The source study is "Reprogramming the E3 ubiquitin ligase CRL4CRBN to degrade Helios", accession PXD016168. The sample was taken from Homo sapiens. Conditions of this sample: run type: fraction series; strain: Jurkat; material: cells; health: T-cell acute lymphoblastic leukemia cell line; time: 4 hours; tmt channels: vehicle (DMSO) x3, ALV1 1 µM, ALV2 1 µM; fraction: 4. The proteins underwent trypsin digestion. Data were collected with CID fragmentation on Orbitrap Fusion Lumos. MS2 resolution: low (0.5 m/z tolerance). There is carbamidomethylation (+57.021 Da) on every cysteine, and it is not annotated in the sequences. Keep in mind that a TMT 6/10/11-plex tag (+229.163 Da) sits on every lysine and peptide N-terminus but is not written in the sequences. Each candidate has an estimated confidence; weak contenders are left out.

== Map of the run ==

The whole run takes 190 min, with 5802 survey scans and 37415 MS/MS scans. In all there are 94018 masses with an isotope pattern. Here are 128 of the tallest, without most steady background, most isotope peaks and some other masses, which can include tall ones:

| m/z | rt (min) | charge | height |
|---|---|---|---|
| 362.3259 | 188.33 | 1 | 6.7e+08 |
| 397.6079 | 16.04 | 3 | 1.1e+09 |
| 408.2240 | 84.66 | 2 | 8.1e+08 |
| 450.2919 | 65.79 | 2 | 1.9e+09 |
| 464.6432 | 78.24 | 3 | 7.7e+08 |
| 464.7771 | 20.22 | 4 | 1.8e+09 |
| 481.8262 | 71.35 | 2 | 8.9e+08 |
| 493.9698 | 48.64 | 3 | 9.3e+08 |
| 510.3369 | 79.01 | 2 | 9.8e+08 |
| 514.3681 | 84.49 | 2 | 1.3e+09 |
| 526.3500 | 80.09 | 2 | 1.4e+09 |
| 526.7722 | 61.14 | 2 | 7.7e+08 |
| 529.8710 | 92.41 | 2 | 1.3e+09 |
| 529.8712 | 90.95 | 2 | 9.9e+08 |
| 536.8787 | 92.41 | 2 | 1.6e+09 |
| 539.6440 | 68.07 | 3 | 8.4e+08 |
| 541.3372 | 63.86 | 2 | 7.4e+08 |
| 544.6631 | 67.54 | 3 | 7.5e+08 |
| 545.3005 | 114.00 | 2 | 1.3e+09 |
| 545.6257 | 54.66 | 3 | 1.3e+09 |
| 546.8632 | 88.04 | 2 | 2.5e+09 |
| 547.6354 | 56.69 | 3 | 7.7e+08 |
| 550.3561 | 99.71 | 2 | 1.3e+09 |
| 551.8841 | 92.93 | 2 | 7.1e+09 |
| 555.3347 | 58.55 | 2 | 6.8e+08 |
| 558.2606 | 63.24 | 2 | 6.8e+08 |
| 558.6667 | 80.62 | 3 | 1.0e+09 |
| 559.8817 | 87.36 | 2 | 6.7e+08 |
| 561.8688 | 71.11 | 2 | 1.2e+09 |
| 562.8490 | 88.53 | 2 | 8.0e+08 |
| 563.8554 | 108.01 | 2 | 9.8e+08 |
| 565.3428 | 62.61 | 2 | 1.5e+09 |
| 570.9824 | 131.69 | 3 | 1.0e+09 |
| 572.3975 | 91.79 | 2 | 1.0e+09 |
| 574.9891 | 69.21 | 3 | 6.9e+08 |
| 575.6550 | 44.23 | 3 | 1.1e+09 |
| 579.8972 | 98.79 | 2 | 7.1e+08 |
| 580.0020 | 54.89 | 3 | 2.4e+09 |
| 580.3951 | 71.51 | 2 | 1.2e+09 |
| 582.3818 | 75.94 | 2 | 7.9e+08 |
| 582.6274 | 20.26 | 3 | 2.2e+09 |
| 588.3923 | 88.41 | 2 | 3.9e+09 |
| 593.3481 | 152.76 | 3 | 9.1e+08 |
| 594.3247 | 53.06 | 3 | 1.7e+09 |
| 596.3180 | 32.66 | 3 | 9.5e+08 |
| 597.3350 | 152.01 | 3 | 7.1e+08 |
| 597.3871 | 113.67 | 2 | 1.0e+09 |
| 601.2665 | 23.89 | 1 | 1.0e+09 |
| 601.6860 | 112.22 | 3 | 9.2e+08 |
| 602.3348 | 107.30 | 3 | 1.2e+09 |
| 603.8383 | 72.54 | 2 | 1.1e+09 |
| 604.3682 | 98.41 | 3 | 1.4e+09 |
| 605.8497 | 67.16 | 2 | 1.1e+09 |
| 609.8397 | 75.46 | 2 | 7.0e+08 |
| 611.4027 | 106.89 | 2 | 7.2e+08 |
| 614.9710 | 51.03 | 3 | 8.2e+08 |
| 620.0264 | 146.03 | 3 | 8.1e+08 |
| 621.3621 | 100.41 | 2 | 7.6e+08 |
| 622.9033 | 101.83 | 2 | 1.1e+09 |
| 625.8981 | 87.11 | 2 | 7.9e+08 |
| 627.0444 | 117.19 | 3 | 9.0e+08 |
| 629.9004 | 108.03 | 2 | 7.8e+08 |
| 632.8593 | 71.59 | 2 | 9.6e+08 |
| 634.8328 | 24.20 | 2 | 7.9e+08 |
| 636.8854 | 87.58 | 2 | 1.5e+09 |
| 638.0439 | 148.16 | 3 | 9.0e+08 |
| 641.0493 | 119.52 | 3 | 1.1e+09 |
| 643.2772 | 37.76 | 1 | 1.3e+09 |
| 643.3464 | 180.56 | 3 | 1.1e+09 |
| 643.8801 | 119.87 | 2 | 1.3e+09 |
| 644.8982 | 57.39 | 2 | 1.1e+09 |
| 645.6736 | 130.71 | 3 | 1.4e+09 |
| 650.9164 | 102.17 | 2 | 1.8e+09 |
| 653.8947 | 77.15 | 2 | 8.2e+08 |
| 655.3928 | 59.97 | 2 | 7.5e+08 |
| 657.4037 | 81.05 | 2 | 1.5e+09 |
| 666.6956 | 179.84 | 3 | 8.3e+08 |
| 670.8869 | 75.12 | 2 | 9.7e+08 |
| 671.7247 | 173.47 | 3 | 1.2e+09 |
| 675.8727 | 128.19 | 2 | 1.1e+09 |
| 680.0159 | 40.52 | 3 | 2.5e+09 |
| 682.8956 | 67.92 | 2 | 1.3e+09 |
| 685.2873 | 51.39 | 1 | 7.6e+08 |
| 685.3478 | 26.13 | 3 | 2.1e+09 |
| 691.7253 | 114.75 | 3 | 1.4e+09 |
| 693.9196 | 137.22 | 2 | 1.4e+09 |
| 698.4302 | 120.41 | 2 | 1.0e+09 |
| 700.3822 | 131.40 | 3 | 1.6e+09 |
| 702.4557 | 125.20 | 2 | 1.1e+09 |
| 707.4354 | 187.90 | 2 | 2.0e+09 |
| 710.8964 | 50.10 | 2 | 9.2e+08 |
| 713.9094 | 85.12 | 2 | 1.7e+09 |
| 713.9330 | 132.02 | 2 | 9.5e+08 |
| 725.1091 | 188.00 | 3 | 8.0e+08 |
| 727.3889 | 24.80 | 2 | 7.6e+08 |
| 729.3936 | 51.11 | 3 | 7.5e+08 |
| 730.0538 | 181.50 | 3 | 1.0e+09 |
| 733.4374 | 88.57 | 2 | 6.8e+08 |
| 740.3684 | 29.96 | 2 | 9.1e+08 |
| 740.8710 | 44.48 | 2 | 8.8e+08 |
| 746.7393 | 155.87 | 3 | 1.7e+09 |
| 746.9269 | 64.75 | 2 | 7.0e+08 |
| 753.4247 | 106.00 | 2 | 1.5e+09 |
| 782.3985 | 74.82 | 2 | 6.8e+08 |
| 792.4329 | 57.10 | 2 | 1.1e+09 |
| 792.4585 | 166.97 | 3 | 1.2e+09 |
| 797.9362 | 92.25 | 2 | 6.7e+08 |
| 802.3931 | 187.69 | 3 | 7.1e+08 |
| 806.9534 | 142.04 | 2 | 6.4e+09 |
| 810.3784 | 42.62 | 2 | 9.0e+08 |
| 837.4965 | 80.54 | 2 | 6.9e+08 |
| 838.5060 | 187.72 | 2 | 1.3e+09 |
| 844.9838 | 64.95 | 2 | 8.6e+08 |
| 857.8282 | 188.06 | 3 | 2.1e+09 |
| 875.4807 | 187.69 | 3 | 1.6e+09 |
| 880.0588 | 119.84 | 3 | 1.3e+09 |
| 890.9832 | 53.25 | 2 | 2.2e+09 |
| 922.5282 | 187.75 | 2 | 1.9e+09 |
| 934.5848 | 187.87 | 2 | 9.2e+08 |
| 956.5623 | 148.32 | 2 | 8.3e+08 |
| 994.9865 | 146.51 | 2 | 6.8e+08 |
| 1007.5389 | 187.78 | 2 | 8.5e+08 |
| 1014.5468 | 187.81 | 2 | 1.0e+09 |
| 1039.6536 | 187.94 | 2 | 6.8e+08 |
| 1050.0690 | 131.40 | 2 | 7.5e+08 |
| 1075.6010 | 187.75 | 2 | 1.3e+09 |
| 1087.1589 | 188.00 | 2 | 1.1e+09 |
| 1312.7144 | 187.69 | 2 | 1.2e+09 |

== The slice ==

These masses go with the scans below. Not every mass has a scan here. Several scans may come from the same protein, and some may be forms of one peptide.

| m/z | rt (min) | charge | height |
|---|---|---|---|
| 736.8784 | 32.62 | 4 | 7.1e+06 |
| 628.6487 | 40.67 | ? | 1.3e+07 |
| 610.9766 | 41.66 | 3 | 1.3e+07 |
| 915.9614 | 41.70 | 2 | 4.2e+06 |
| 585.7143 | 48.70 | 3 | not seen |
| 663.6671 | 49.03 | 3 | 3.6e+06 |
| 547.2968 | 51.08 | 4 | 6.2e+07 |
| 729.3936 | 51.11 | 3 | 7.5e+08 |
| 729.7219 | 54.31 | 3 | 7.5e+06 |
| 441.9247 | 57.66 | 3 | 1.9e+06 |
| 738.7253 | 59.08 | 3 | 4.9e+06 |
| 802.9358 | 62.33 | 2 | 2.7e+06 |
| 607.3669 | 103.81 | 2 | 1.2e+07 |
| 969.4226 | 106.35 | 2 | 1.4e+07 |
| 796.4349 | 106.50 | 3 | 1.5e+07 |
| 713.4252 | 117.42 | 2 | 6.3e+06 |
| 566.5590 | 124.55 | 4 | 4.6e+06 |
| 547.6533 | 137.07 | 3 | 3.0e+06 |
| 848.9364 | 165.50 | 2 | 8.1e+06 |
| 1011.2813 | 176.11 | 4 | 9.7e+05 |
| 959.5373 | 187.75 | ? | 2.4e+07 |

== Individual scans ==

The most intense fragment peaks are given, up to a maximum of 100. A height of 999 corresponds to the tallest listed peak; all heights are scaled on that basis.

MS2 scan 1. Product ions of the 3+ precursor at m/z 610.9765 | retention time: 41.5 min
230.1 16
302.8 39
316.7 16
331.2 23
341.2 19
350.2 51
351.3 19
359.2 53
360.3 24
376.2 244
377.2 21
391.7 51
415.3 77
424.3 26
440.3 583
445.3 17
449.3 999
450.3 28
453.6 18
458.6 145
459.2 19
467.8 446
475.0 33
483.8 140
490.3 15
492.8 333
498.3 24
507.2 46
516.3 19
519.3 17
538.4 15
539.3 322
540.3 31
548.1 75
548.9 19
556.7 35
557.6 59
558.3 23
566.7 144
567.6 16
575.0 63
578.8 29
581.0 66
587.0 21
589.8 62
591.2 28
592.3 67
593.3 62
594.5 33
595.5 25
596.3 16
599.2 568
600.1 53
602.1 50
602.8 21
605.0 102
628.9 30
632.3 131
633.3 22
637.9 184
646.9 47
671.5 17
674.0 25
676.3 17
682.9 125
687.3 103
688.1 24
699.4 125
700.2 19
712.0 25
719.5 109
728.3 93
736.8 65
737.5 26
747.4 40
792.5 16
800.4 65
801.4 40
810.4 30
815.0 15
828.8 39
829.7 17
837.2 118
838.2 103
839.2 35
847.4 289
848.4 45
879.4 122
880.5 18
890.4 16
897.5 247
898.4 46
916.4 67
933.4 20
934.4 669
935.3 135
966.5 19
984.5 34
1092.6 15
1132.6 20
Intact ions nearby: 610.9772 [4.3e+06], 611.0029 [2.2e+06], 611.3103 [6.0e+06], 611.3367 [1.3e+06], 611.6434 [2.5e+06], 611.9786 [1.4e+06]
Suggested sequence: ECISQSPTCYK
Match confidence: almost certain
Other possibilities: none in contention
Assignments: 376.2 (y1), 539.3 (y2), 699.4 (y3), 350.2 (y3++), 800.4 (y4), 897.5 (y5), 449.3 (y5++), 984.5 (y6), 492.8 (y6++), 632.3 (b3), 847.4 (b5), 424.3 (b5++), 934.4 (b6), 467.8 (b6++), 566.7 (b8++), 646.9 (b9++), 879.4 (y5-H2O), 440.3 (y5-H2O++), 483.8 (y6-H2O++), 916.4 (b6-H2O), 637.9 (b9-H2O++), 331.2 (a1), 719.5 (b10-H2O++ or b4), 605.0 (p-H2O+++), 377.2 (y1 iso1), 540.3 (y2 iso1), 633.3 (b3 iso1), 700.2 (y3 iso1), 801.4 (y4 iso1), 848.4 (b5 iso1), 880.5 (y5-H2O iso1), 898.4 (y5 iso1), 935.3 (b6 iso1)

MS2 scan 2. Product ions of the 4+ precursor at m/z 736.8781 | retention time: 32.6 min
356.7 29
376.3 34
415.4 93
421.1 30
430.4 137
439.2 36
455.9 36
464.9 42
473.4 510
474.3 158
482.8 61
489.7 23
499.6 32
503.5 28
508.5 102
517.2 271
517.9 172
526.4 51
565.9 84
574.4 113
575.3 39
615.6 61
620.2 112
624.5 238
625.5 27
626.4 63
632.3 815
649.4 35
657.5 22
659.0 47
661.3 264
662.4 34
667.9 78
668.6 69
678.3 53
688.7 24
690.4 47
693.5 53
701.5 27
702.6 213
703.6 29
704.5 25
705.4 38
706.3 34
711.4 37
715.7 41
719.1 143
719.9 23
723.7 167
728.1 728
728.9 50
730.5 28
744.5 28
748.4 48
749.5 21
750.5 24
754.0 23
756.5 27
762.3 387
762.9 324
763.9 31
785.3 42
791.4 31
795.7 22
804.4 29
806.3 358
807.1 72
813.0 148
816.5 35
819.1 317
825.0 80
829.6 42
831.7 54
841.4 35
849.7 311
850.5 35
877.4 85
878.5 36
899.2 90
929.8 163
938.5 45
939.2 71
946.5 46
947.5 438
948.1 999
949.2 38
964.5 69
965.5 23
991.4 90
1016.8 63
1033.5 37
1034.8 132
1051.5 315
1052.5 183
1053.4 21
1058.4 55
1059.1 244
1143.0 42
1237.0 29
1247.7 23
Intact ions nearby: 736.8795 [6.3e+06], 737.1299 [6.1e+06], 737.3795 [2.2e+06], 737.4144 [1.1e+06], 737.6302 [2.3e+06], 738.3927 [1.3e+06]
Suggested sequence: GSSLSSESSPVSSPATNHSSPASTPK
Match confidence: almost certain
Other possibilities: none in contention
Assignments: 376.3 (y1), 473.4 (y2), 829.6 (y6), 415.4 (y6++), 806.3 (y14++), 849.7 (y15++), 899.2 (y16++), 947.5 (y17++), 632.3 (y17+++), 991.4 (y18++), 1034.8 (y19++), 748.4 (b6), 877.4 (b7), 964.5 (b8), 1051.5 (b9), 1247.7 (b11), 624.5 (b11++), 574.4 (y3 or b4), 661.3 (y4 or b5), 762.3 (y13++ or y21+++), 474.3 (y2 iso1), 749.5 (b6 iso1), 878.5 (b7 iso1), 965.5 (b8 iso1), 1052.5 (b9 iso1)

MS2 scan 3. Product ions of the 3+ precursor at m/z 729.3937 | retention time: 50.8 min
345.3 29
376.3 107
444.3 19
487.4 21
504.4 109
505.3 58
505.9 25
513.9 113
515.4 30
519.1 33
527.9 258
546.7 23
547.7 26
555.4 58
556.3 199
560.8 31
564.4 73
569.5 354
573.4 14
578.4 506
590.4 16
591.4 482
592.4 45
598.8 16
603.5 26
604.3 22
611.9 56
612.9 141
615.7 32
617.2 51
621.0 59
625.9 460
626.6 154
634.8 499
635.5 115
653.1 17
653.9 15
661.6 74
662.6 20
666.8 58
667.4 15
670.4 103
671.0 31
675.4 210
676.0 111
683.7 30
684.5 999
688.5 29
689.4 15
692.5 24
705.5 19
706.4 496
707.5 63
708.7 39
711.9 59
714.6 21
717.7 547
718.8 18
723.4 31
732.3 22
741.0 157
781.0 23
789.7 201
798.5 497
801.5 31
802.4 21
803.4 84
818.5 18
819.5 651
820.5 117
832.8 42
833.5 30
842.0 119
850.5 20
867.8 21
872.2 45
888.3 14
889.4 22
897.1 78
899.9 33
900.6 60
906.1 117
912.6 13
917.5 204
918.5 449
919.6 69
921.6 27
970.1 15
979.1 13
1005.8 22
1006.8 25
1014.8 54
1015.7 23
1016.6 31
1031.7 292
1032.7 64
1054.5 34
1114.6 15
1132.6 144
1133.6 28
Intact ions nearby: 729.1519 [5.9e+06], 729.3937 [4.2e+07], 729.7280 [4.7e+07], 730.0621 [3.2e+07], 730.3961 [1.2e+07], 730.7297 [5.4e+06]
Suggested sequence: DVACGANHTLVLDSQK
Match confidence: almost certain
Other possibilities: none in contention
Assignments: 376.3 (y1), 504.4 (y2), 591.4 (y3), 706.4 (y4), 819.5 (y5), 918.5 (y6), 1031.7 (y7), 1132.6 (y8), 635.5 (y9++), 692.5 (y10++), 921.6 (y15++), 345.3 (b1), 444.3 (b2), 515.4 (b3), 675.4 (b4), 803.4 (b6), 917.5 (b7), 1054.5 (b8), 527.9 (b8++), 578.4 (b9++), 634.8 (b10++), 684.5 (b11++), 741.0 (b12++), 798.5 (b13++), 842.0 (b14++), 906.1 (b15++), 688.5 (y4-H2O), 801.5 (y5-H2O), 569.5 (b9-H2O++), 625.9 (b10-H2O++), 789.7 (b13-H2O++), 626.6 (y9-H2O++ or b10-NH3++), 592.4 (y3 iso1), 689.4 (y4-H2O iso1), 707.5 (y4 iso1), 820.5 (y5 iso1), 919.6 (y6 iso1), 1032.7 (y7 iso1), 1133.6 (y8 iso1)

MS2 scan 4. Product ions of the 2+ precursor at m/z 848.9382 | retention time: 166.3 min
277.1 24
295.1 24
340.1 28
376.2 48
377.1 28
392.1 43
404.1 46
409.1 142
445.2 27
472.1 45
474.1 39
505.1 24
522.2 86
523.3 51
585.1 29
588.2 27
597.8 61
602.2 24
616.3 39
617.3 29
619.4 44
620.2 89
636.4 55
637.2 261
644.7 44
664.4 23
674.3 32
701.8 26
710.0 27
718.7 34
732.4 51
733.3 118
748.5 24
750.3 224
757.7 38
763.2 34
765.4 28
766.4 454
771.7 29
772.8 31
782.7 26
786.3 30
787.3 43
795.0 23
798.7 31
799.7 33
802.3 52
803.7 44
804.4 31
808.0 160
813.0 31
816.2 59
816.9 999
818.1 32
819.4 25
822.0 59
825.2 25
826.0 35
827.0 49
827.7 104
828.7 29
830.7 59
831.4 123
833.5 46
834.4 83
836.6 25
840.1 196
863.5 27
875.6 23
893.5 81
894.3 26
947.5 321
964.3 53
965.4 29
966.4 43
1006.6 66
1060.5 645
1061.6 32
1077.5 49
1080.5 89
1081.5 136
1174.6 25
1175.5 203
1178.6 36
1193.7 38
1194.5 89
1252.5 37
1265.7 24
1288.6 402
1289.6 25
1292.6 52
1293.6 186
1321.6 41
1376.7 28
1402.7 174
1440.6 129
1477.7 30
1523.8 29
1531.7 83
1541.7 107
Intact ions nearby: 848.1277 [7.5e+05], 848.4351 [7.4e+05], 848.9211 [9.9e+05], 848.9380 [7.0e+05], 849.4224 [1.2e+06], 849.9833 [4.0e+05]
Suggested sequence: M[+15.9949]ENLFVTWQQR
Match confidence: highly likely
Other possibilities: none in contention
Assignments: 816.9 (y6), 409.1 (y6++), 964.3 (y7), 1077.5 (y8), 620.2 (b3), 733.3 (b4), 1080.5 (b7), 1060.5 (y8-NH3), 1174.6 (y9-NH3), 602.2 (b3-H2O), 863.5 (b5-NH3), 1376.7 (b9-H2O), 840.1 (p-H2O++), 818.1 (y6 iso1), 965.4 (y7 iso1), 1061.6 (y8-NH3 iso1)

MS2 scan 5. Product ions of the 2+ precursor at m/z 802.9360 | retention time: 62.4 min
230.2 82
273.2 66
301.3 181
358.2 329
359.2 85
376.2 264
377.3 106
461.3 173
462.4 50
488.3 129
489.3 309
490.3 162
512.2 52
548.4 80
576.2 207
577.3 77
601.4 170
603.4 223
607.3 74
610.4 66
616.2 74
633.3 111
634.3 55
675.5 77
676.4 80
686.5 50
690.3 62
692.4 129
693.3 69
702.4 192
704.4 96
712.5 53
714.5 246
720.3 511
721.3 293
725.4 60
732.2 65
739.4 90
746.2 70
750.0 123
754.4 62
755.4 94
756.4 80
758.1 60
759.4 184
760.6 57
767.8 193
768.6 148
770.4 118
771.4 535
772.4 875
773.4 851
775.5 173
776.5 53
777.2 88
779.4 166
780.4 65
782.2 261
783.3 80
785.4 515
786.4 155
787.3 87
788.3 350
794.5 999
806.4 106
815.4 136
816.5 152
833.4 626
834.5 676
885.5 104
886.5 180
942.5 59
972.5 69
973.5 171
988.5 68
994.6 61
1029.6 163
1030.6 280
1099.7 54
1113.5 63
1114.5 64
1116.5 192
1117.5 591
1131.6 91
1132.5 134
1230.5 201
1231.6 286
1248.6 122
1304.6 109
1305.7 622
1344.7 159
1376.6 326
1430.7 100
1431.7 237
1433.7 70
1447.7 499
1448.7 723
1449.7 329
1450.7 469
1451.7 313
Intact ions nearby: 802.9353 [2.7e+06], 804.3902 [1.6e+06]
Suggested sequence: AGMSGSLPGGSVISR
Match confidence: almost certain
Other possibilities: none in contention
Assignments: 675.5 (y7), 772.4 (y8), 885.5 (y9), 972.5 (y10), 1029.6 (y11), 1116.5 (y12), 1304.6 (y14), 301.3 (b1), 358.2 (b2), 489.3 (b3), 576.2 (b4), 633.3 (b5), 720.3 (b6), 833.4 (b7), 1131.6 (b11), 1430.7 (b14), 601.4 (y6-NH3), 754.4 (y8-H2O), 755.4 (y8-NH3), 702.4 (b6-H2O), 815.4 (b7-H2O), 1113.5 (b11-H2O), 1114.5 (b11-NH3), 273.2 (a1), 461.3 (a3), 548.4 (a4), 692.4 (a6), 359.2 (b2 iso1), 577.3 (b4 iso1), 634.3 (b5 iso1), 721.3 (b6 iso1)

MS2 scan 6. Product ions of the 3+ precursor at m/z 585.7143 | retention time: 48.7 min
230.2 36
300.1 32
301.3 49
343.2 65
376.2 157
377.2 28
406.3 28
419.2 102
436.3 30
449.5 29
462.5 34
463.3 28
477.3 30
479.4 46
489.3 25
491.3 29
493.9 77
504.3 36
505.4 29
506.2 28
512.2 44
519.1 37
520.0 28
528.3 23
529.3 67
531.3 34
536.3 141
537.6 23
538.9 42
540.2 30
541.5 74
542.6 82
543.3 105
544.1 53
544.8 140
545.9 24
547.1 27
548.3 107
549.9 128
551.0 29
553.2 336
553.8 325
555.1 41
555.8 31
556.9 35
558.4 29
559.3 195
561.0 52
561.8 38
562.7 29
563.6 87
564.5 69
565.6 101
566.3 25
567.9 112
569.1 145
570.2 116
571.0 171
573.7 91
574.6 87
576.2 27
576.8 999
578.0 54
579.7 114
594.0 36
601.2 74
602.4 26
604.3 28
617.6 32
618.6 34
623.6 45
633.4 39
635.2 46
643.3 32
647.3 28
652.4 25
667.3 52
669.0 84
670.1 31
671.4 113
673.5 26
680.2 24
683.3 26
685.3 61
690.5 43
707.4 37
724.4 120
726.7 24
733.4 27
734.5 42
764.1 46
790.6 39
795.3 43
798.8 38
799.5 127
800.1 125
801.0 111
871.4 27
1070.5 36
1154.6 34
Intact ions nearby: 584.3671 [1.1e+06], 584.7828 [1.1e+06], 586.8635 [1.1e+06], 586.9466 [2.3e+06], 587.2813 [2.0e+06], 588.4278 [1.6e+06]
Suggested sequence: no confident match

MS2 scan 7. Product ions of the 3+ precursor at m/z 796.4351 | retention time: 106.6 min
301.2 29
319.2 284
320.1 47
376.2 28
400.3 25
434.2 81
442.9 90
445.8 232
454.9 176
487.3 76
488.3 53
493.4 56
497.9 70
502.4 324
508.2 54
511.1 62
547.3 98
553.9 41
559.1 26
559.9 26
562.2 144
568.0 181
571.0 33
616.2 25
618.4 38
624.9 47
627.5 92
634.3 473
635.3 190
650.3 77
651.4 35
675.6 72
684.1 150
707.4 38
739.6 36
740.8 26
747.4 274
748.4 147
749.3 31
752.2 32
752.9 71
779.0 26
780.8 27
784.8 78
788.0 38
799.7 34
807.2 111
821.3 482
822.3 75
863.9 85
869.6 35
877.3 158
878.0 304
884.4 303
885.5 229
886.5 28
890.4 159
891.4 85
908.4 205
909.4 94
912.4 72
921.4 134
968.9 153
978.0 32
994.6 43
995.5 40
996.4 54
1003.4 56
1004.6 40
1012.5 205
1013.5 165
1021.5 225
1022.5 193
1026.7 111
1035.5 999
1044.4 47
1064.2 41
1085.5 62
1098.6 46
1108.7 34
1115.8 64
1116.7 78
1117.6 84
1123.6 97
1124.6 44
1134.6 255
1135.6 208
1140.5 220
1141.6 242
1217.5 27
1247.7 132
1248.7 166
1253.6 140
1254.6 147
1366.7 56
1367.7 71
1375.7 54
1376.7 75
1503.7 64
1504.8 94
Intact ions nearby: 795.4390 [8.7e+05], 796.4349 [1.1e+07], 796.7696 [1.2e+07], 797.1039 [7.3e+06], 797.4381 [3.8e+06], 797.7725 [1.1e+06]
Suggested sequence: ASVYGNSILIQQHISIDGSR
Match confidence: almost certain
Other possibilities: none in contention
Assignments: 319.2 (y3), 434.2 (y4), 547.3 (y5), 634.3 (y6), 747.4 (y7), 884.4 (y8), 442.9 (y8++), 1012.5 (y9), 1140.5 (y10), 571.0 (y10++), 1253.6 (y11), 627.5 (y11++), 1366.7 (y12), 684.1 (y12++), 869.6 (y16++), 301.2 (b1), 487.3 (b3), 650.3 (b4), 707.4 (b5), 908.4 (b7), 454.9 (b7++), 1021.5 (b8), 1134.6 (b9), 1247.7 (b10), 1375.7 (b11), 1503.7 (b12), 878.0 (b14++), 921.4 (b15++), 1035.5 (b17++), 1123.6 (y10-NH3), 890.4 (b7-H2O), 1116.7 (b9-H2O), 1117.6 (b9-NH3), 821.3 (b13++ or b6), 635.3 (y6 iso1), 651.4 (b4 iso1), 748.4 (y7 iso1), 909.4 (b7 iso1), 1013.5 (y9 iso1), 1124.6 (y10-NH3 iso1), 1135.6 (b9 iso1)

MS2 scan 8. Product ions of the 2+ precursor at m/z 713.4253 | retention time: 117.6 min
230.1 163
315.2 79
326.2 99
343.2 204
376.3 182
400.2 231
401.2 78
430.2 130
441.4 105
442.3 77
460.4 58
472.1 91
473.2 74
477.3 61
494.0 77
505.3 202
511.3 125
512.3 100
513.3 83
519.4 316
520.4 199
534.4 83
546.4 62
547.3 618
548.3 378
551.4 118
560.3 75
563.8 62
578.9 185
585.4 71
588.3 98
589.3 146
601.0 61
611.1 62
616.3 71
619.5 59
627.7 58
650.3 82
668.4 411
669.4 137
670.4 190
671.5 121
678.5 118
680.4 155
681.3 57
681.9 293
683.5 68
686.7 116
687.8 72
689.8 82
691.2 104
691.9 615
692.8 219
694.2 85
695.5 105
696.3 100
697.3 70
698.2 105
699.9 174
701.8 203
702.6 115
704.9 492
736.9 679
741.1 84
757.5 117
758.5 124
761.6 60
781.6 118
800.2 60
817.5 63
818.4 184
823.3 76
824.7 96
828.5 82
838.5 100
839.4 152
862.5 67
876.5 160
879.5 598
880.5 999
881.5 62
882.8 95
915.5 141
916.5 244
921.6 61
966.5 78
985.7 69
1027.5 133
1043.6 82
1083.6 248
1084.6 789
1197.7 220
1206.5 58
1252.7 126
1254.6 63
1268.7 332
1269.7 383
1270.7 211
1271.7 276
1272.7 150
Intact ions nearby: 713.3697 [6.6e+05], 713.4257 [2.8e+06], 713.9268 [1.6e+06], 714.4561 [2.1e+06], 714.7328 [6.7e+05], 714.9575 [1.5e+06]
Suggested sequence: LGFPIGTPAPAR
Match confidence: almost certain
Other possibilities: none in contention
Assignments: 511.3 (y5), 879.5 (y9), 400.2 (b2), 547.3 (b3), 757.5 (b5), 915.5 (b7), 862.5 (y9-NH3), 315.2 (a1), 519.4 (a3), 616.3 (a4), 326.2 (y3-NH3 or y7-H2O++), 343.2 (y3 or b1), 1083.6 (y11 or b9), 401.2 (b2 iso1)

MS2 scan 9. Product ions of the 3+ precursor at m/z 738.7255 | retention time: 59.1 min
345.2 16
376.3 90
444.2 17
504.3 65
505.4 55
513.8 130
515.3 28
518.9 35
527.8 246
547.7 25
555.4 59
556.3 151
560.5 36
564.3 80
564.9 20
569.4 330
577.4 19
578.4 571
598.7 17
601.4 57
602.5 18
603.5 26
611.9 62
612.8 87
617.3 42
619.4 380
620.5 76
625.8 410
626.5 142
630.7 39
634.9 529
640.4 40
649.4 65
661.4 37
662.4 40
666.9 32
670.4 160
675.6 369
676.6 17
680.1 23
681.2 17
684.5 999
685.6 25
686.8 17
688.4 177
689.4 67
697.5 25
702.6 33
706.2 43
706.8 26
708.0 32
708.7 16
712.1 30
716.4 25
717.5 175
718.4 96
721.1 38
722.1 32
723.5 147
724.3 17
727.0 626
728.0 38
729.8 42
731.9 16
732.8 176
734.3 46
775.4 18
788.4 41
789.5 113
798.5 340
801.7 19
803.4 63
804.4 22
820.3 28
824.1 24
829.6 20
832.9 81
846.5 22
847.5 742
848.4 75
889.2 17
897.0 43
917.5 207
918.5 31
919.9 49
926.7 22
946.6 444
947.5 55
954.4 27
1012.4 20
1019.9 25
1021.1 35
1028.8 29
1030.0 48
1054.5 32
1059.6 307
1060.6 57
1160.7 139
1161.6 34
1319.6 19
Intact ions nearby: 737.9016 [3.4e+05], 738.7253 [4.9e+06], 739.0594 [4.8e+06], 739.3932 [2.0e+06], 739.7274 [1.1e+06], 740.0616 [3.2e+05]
Against scan 3, the neutral mass is about 28.00 Da heavier. Recurring here: that scan's b8, b8++, b9++, b10++, b11++, b13++, y1 and y2. Moved by the same mass, divided by the ion's charge: that scan's b15++ to 919.9, y3 to 619.4, y4 to 734.3, y5 to 847.5, y6 to 946.6.
Suggested sequence: DVACGANHTLVLDS[+27.9949]QK
Match confidence: highly likely
Other possibilities: none in contention
Assignments: 376.3 (y1), 504.3 (y2), 619.4 (y3), 734.3 (y4), 847.5 (y5), 946.6 (y6), 1059.6 (y7), 1160.7 (y8), 649.4 (y9++), 345.2 (b1), 515.3 (b3), 803.4 (b6), 917.5 (b7), 1054.5 (b8), 527.8 (b8++), 578.4 (b9++), 634.9 (b10++), 684.5 (b11++), 798.5 (b13++), 919.9 (b15++), 601.4 (y3-H2O), 716.4 (y4-H2O), 717.5 (y4-NH3), 569.4 (b9-H2O++), 625.8 (b10-H2O++), 789.5 (b13-H2O++), 602.5 (y3-H2O iso1), 620.5 (y3 iso1), 718.4 (y4-NH3 iso1), 804.4 (b6 iso1), 848.4 (y5 iso1), 918.5 (b7 iso1), 947.5 (y6 iso1), 1060.6 (y7 iso1), 1161.6 (y8 iso1)

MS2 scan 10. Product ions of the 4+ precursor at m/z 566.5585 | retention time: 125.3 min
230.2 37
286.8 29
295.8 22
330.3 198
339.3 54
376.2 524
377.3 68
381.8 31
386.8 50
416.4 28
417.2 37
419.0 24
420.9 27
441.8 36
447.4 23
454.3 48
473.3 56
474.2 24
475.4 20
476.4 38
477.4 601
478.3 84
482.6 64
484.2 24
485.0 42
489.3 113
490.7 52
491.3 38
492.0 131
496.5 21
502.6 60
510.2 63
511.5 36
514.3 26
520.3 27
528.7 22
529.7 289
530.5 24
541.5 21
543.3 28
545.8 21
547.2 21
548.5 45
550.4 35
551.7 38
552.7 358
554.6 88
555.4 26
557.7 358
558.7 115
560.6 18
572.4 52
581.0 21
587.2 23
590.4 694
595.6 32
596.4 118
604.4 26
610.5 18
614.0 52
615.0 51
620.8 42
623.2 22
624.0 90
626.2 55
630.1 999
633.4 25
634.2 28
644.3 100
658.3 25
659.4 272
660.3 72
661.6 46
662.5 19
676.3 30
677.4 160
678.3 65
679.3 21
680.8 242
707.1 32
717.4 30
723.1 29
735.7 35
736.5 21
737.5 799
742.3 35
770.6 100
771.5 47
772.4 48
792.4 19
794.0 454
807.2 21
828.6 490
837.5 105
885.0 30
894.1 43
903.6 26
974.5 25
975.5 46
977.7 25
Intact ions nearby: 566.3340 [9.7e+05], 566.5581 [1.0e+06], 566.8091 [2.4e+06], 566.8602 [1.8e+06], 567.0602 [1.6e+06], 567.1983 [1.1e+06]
Suggested sequence: HEHEAWPEDLISLTK
Match confidence: almost certain
Other possibilities: none in contention
Assignments: 376.2 (y1), 477.4 (y2), 590.4 (y3), 677.4 (y4), 903.6 (y6), 633.4 (b3), 680.8 (b9++), 737.5 (b10++), 492.0 (b10+++), 794.0 (b11++), 529.7 (b11+++), 837.5 (b12++), 596.4 (b13+++), 630.1 (b14+++), 659.4 (y4-H2O), 828.6 (b12-H2O++), 377.3 (y1 iso1), 660.3 (y4-H2O iso1), 678.3 (y4 iso1)

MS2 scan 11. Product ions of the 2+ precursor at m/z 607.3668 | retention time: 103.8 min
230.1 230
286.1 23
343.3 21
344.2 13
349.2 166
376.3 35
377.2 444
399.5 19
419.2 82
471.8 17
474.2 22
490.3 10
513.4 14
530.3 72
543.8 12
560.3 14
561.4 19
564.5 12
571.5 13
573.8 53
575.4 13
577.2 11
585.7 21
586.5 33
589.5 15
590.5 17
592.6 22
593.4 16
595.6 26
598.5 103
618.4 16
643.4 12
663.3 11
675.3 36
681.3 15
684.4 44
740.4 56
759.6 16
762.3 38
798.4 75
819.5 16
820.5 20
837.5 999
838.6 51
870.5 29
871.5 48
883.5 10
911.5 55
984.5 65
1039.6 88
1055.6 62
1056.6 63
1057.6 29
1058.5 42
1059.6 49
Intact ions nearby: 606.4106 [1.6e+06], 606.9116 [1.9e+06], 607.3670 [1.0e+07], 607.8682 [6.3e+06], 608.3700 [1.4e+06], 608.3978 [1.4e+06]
Suggested sequence: FPPLNLQR
Match confidence: almost certain
Other possibilities: none in contention
Assignments: 530.3 (y4), 740.4 (y6), 837.5 (y7), 419.2 (y7++), 377.2 (b1), 474.2 (b2), 684.4 (b4), 798.4 (b5), 911.5 (b6), 1039.6 (b7), 286.1 (y2-NH3), 349.2 (a1), 598.5 (p-H2O++), 838.6 (y7 iso1)

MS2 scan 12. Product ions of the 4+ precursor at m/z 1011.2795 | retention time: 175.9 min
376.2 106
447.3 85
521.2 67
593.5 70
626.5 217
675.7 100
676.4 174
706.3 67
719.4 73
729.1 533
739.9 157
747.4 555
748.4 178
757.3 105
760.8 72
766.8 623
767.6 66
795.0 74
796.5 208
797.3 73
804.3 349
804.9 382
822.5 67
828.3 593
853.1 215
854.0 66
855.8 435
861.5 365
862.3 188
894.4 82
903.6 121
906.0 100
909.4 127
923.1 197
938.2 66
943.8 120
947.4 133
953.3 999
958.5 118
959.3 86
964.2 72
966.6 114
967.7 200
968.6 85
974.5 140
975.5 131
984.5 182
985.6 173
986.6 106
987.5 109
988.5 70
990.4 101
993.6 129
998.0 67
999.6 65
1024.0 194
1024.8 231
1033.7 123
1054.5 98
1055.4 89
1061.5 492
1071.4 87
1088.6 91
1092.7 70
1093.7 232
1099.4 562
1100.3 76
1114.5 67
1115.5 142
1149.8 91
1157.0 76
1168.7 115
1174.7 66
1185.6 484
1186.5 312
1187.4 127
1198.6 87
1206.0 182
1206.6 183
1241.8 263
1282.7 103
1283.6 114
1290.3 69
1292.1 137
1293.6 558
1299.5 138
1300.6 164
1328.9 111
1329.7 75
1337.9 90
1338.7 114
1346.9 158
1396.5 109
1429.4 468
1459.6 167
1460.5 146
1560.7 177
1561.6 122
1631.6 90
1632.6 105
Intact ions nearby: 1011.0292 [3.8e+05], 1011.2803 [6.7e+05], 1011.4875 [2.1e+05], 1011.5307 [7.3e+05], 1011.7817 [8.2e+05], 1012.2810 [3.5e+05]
Suggested sequence: LQQQMQQHVQLLTQIHLLATCNPNLNPEASSTR at M+1
Match confidence: less likely
Other possibilities: LQQQMQQHVQLLTQ[+0.9840]IHLLATCNPNLNPEASSTR [less likely]; LQQQMQQHVQLLTQIHLLATCN[+0.9840]PNLNPEASSTR [less likely]
Assignments (first sequence): 521.2 (y5), 747.4 (y7), 861.5 (y8), 974.5 (y9), 1088.6 (y10), 1185.6 (y11), 593.5 (y11++), 1299.5 (y12), 1459.6 (y13), 1560.7 (y14), 1631.6 (y15), 998.0 (y18++), 1054.5 (y19++), 1114.5 (b7), 626.5 (b8++), 739.9 (b10++), 796.5 (b11++), 853.1 (b12++), 903.6 (b13++), 967.7 (b14++), 1092.7 (b16++), 729.1 (b16+++), 766.8 (b17+++), 1206.0 (b18++), 804.3 (b18+++), 828.3 (b19+++), 1292.1 (b20++), 953.3 (b22+++), 1099.4 (b26+++), 1071.4 (y10-NH3), 748.4 (y7 iso1), 862.3 (y8 iso1), 1186.5 (y11 iso1), 1460.5 (y13 iso1), 1561.6 (y14 iso1), 1632.6 (y15 iso1)

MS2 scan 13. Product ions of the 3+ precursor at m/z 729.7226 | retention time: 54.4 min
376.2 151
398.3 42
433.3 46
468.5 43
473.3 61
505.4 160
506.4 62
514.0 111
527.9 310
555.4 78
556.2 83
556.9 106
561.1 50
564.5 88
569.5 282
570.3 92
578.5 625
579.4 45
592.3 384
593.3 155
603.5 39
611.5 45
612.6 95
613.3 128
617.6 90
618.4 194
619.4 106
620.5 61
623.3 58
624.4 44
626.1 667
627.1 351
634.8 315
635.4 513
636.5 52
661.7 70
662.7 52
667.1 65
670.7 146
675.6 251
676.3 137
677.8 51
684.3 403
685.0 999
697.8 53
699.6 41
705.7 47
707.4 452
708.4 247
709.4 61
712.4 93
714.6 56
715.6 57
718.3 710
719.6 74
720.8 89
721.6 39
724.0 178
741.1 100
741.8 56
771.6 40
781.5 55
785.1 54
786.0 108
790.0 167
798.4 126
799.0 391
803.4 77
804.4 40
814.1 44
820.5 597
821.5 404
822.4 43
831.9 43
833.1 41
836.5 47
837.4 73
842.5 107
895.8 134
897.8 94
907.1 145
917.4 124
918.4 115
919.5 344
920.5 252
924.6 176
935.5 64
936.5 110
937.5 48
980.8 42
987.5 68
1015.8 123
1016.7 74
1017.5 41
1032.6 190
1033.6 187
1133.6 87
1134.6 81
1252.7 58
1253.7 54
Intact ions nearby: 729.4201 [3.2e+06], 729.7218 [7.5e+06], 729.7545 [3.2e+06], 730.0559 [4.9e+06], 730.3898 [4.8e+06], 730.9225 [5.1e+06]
Against scan 3, the neutral mass is about 0.99 Da heavier. Recurring here: scan 3's b7, b8++, b9++, b10++, b11++, b12++, b13++ and y1.
Suggested sequence: DVACGANHTLVLDSQ[+0.9840]K
Match confidence: almost certain
Other possibilities: none in contention
Assignments: 376.2 (y1), 505.4 (y2), 592.3 (y3), 707.4 (y4), 820.5 (y5), 919.5 (y6), 1032.6 (y7), 1133.6 (y8), 917.4 (b7), 527.9 (b8++), 578.5 (b9++), 634.8 (b10++), 684.3 (b11++), 741.1 (b12++), 798.4 (b13++), 1252.7 (y9-H2O), 569.5 (b9-H2O++), 724.0 (p-H2O+++), 506.4 (y2 iso1), 593.3 (y3 iso1), 708.4 (y4 iso1), 821.5 (y5 iso1), 920.5 (y6 iso1)

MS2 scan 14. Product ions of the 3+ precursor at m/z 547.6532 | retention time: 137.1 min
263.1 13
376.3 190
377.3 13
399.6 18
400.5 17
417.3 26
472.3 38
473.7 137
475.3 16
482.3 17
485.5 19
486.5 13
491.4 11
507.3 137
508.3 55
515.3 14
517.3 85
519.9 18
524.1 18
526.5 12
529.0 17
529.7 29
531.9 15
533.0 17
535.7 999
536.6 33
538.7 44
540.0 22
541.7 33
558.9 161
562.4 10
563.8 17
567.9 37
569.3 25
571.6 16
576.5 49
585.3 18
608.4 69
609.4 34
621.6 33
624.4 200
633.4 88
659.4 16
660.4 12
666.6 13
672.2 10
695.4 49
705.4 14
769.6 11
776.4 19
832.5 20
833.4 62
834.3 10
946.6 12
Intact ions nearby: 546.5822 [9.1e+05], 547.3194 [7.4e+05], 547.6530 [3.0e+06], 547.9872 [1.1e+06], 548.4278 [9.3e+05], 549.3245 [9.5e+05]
Suggested sequence: FQSIAGLSTMK
Match confidence: almost certain
Other possibilities: none in contention
Assignments: 376.3 (y1), 507.3 (y2), 608.4 (y3), 695.4 (y4), 569.3 (y9++), 833.4 (b6), 417.3 (b6++), 473.7 (b7++), 517.3 (b8++), 567.9 (b9++), 558.9 (b9-H2O++), 541.7 (p-H2O+++), 609.4 (y3 iso1), 834.3 (b6 iso1)

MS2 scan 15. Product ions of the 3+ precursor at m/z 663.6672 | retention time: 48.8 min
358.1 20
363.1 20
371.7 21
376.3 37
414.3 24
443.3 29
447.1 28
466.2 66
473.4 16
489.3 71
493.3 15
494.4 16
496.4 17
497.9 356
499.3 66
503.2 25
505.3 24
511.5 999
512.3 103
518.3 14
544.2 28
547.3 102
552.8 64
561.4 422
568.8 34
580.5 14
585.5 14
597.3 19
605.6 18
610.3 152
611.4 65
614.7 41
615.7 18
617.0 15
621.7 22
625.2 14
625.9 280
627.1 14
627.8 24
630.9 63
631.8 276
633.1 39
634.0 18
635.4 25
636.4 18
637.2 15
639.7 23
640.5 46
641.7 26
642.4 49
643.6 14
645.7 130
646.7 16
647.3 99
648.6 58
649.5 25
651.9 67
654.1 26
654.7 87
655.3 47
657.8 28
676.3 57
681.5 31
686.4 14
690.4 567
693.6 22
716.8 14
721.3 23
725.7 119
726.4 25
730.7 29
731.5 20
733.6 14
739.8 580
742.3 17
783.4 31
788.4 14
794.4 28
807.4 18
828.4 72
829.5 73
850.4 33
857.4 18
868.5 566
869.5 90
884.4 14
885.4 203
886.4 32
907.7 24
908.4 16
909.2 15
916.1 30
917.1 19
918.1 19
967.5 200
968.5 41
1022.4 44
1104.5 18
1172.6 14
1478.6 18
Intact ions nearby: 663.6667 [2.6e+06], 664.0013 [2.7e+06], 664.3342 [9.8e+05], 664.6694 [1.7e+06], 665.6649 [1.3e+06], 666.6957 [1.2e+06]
Suggested sequence: YFANCHVEEVPPAAR
Match confidence: almost certain
Other possibilities: none in contention
Assignments: 414.3 (y4), 511.5 (y5), 610.3 (y6), 868.5 (y8), 967.5 (y9), 633.1 (y11++), 725.7 (y13++), 885.4 (b5), 1022.4 (b6), 561.4 (b7++), 625.9 (b8++), 739.8 (b10++), 869.5 (y8 iso1), 886.4 (b5 iso1), 968.5 (y9 iso1)

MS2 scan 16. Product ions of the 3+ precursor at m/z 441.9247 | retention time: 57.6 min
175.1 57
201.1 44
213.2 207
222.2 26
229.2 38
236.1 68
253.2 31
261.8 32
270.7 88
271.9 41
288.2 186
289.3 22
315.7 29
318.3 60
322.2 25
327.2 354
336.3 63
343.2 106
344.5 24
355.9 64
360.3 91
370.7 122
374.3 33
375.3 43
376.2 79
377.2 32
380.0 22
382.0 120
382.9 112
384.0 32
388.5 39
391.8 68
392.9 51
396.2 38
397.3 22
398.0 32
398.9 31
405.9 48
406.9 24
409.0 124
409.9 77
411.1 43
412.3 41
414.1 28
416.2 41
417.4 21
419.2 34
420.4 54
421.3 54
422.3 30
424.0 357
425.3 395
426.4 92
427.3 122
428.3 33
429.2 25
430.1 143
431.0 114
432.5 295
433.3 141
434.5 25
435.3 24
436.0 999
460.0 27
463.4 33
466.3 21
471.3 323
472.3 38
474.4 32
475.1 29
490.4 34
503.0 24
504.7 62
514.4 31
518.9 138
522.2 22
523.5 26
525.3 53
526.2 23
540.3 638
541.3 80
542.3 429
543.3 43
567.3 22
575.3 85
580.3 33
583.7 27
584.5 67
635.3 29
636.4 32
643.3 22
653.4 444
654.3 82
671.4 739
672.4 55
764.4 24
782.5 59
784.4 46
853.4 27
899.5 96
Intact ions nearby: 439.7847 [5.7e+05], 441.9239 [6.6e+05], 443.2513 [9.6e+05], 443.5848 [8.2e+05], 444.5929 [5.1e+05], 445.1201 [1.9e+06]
Suggested sequence: LQAELDHLR
Match confidence: almost certain
Other possibilities: none in contention
Assignments: 288.2 (y2), 425.3 (y3), 540.3 (y4), 270.7 (y4++), 653.4 (y5), 327.2 (y5++), 782.5 (y6), 853.4 (y7), 427.3 (y7++), 343.2 (b1), 471.3 (b2), 542.3 (b3), 671.4 (b4), 784.4 (b5), 899.5 (b6), 518.9 (b7++), 575.3 (b8++), 525.3 (b3-NH3), 514.4 (a3), 436.0 (p-H2O+++), 426.4 (y3 iso1), 472.3 (b2 iso1), 526.2 (b3-NH3 iso1), 541.3 (y4 iso1), 543.3 (b3 iso1), 654.3 (y5 iso1), 672.4 (b4 iso1)

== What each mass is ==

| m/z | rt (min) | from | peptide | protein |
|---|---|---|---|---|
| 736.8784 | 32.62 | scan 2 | GSSLSSESSPVSSPATNHSSPASTPK | GSE1 |
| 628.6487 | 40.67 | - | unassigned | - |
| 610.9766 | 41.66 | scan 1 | ECISQSPTCYK | NBAS |
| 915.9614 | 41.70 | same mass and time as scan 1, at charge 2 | ECISQSPTCYK | NBAS |
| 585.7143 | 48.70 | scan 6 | unassigned | - |
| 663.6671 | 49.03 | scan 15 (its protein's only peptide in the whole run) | YFANCHVEEVPPAAR | DHRS13 (rests on one peptide) |
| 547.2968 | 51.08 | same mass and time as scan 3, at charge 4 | DVACGANHTLVLDSQK | RCC2 |
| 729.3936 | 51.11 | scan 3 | DVACGANHTLVLDSQK | RCC2 |
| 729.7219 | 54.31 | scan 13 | DVACGANHTLVLDSQ[+0.9840]K | RCC2 |
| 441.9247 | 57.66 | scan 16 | LQAELDHLR | GSE1 |
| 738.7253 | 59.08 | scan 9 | DVACGANHTLVLDS[+27.9949]QK | RCC2 |
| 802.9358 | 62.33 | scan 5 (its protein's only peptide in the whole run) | AGMSGSLPGGSVISR | DGKD (rests on one peptide) |
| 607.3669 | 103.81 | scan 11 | FPPLNLQR | GSE1 |
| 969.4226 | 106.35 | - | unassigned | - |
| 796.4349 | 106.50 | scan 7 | ASVYGNSILIQQHISIDGSR | SMC6 |
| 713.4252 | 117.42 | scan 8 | LGFPIGTPAPAR | SZT2 |
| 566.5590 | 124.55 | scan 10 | HEHEAWPEDLISLTK | NBAS |
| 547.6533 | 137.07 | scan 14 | FQSIAGLSTMK | SMC6 |
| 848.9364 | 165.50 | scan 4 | M[+15.9949]ENLFVTWQQR | SZT2 |
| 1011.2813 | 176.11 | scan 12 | LQQQMQQHVQLLTQIHLLATCNPNLNPEASSTR at M+1 (modification uncertain) | YY1AP1 |
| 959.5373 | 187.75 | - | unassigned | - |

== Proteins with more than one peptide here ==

- Scans 1 and 10: 2 peptides of NBAS subunit of NRZ tethering complex (NBAS, A2RRP1). These scans cover residues 1247-1257 and 1616-1630 of its 2371 residues.
- Scans 2, 11 and 16: 3 peptides of Genetic suppressor element 1 (GSE1, Q14687). These scans cover residues 76-101, 196-203 and 1189-1197 of its 1217 residues.
- Scans 4 and 8: 2 peptides of KICSTOR complex protein SZT2 (SZT2, Q5T011). These scans cover residues 666-677 and 2814-2824 of its 3432 residues.
- Scans 7 and 14: 2 peptides of Structural maintenance of chromosomes protein 6 (SMC6, Q96SB8). These scans cover residues 133-152 and 258-268 of its 1091 residues.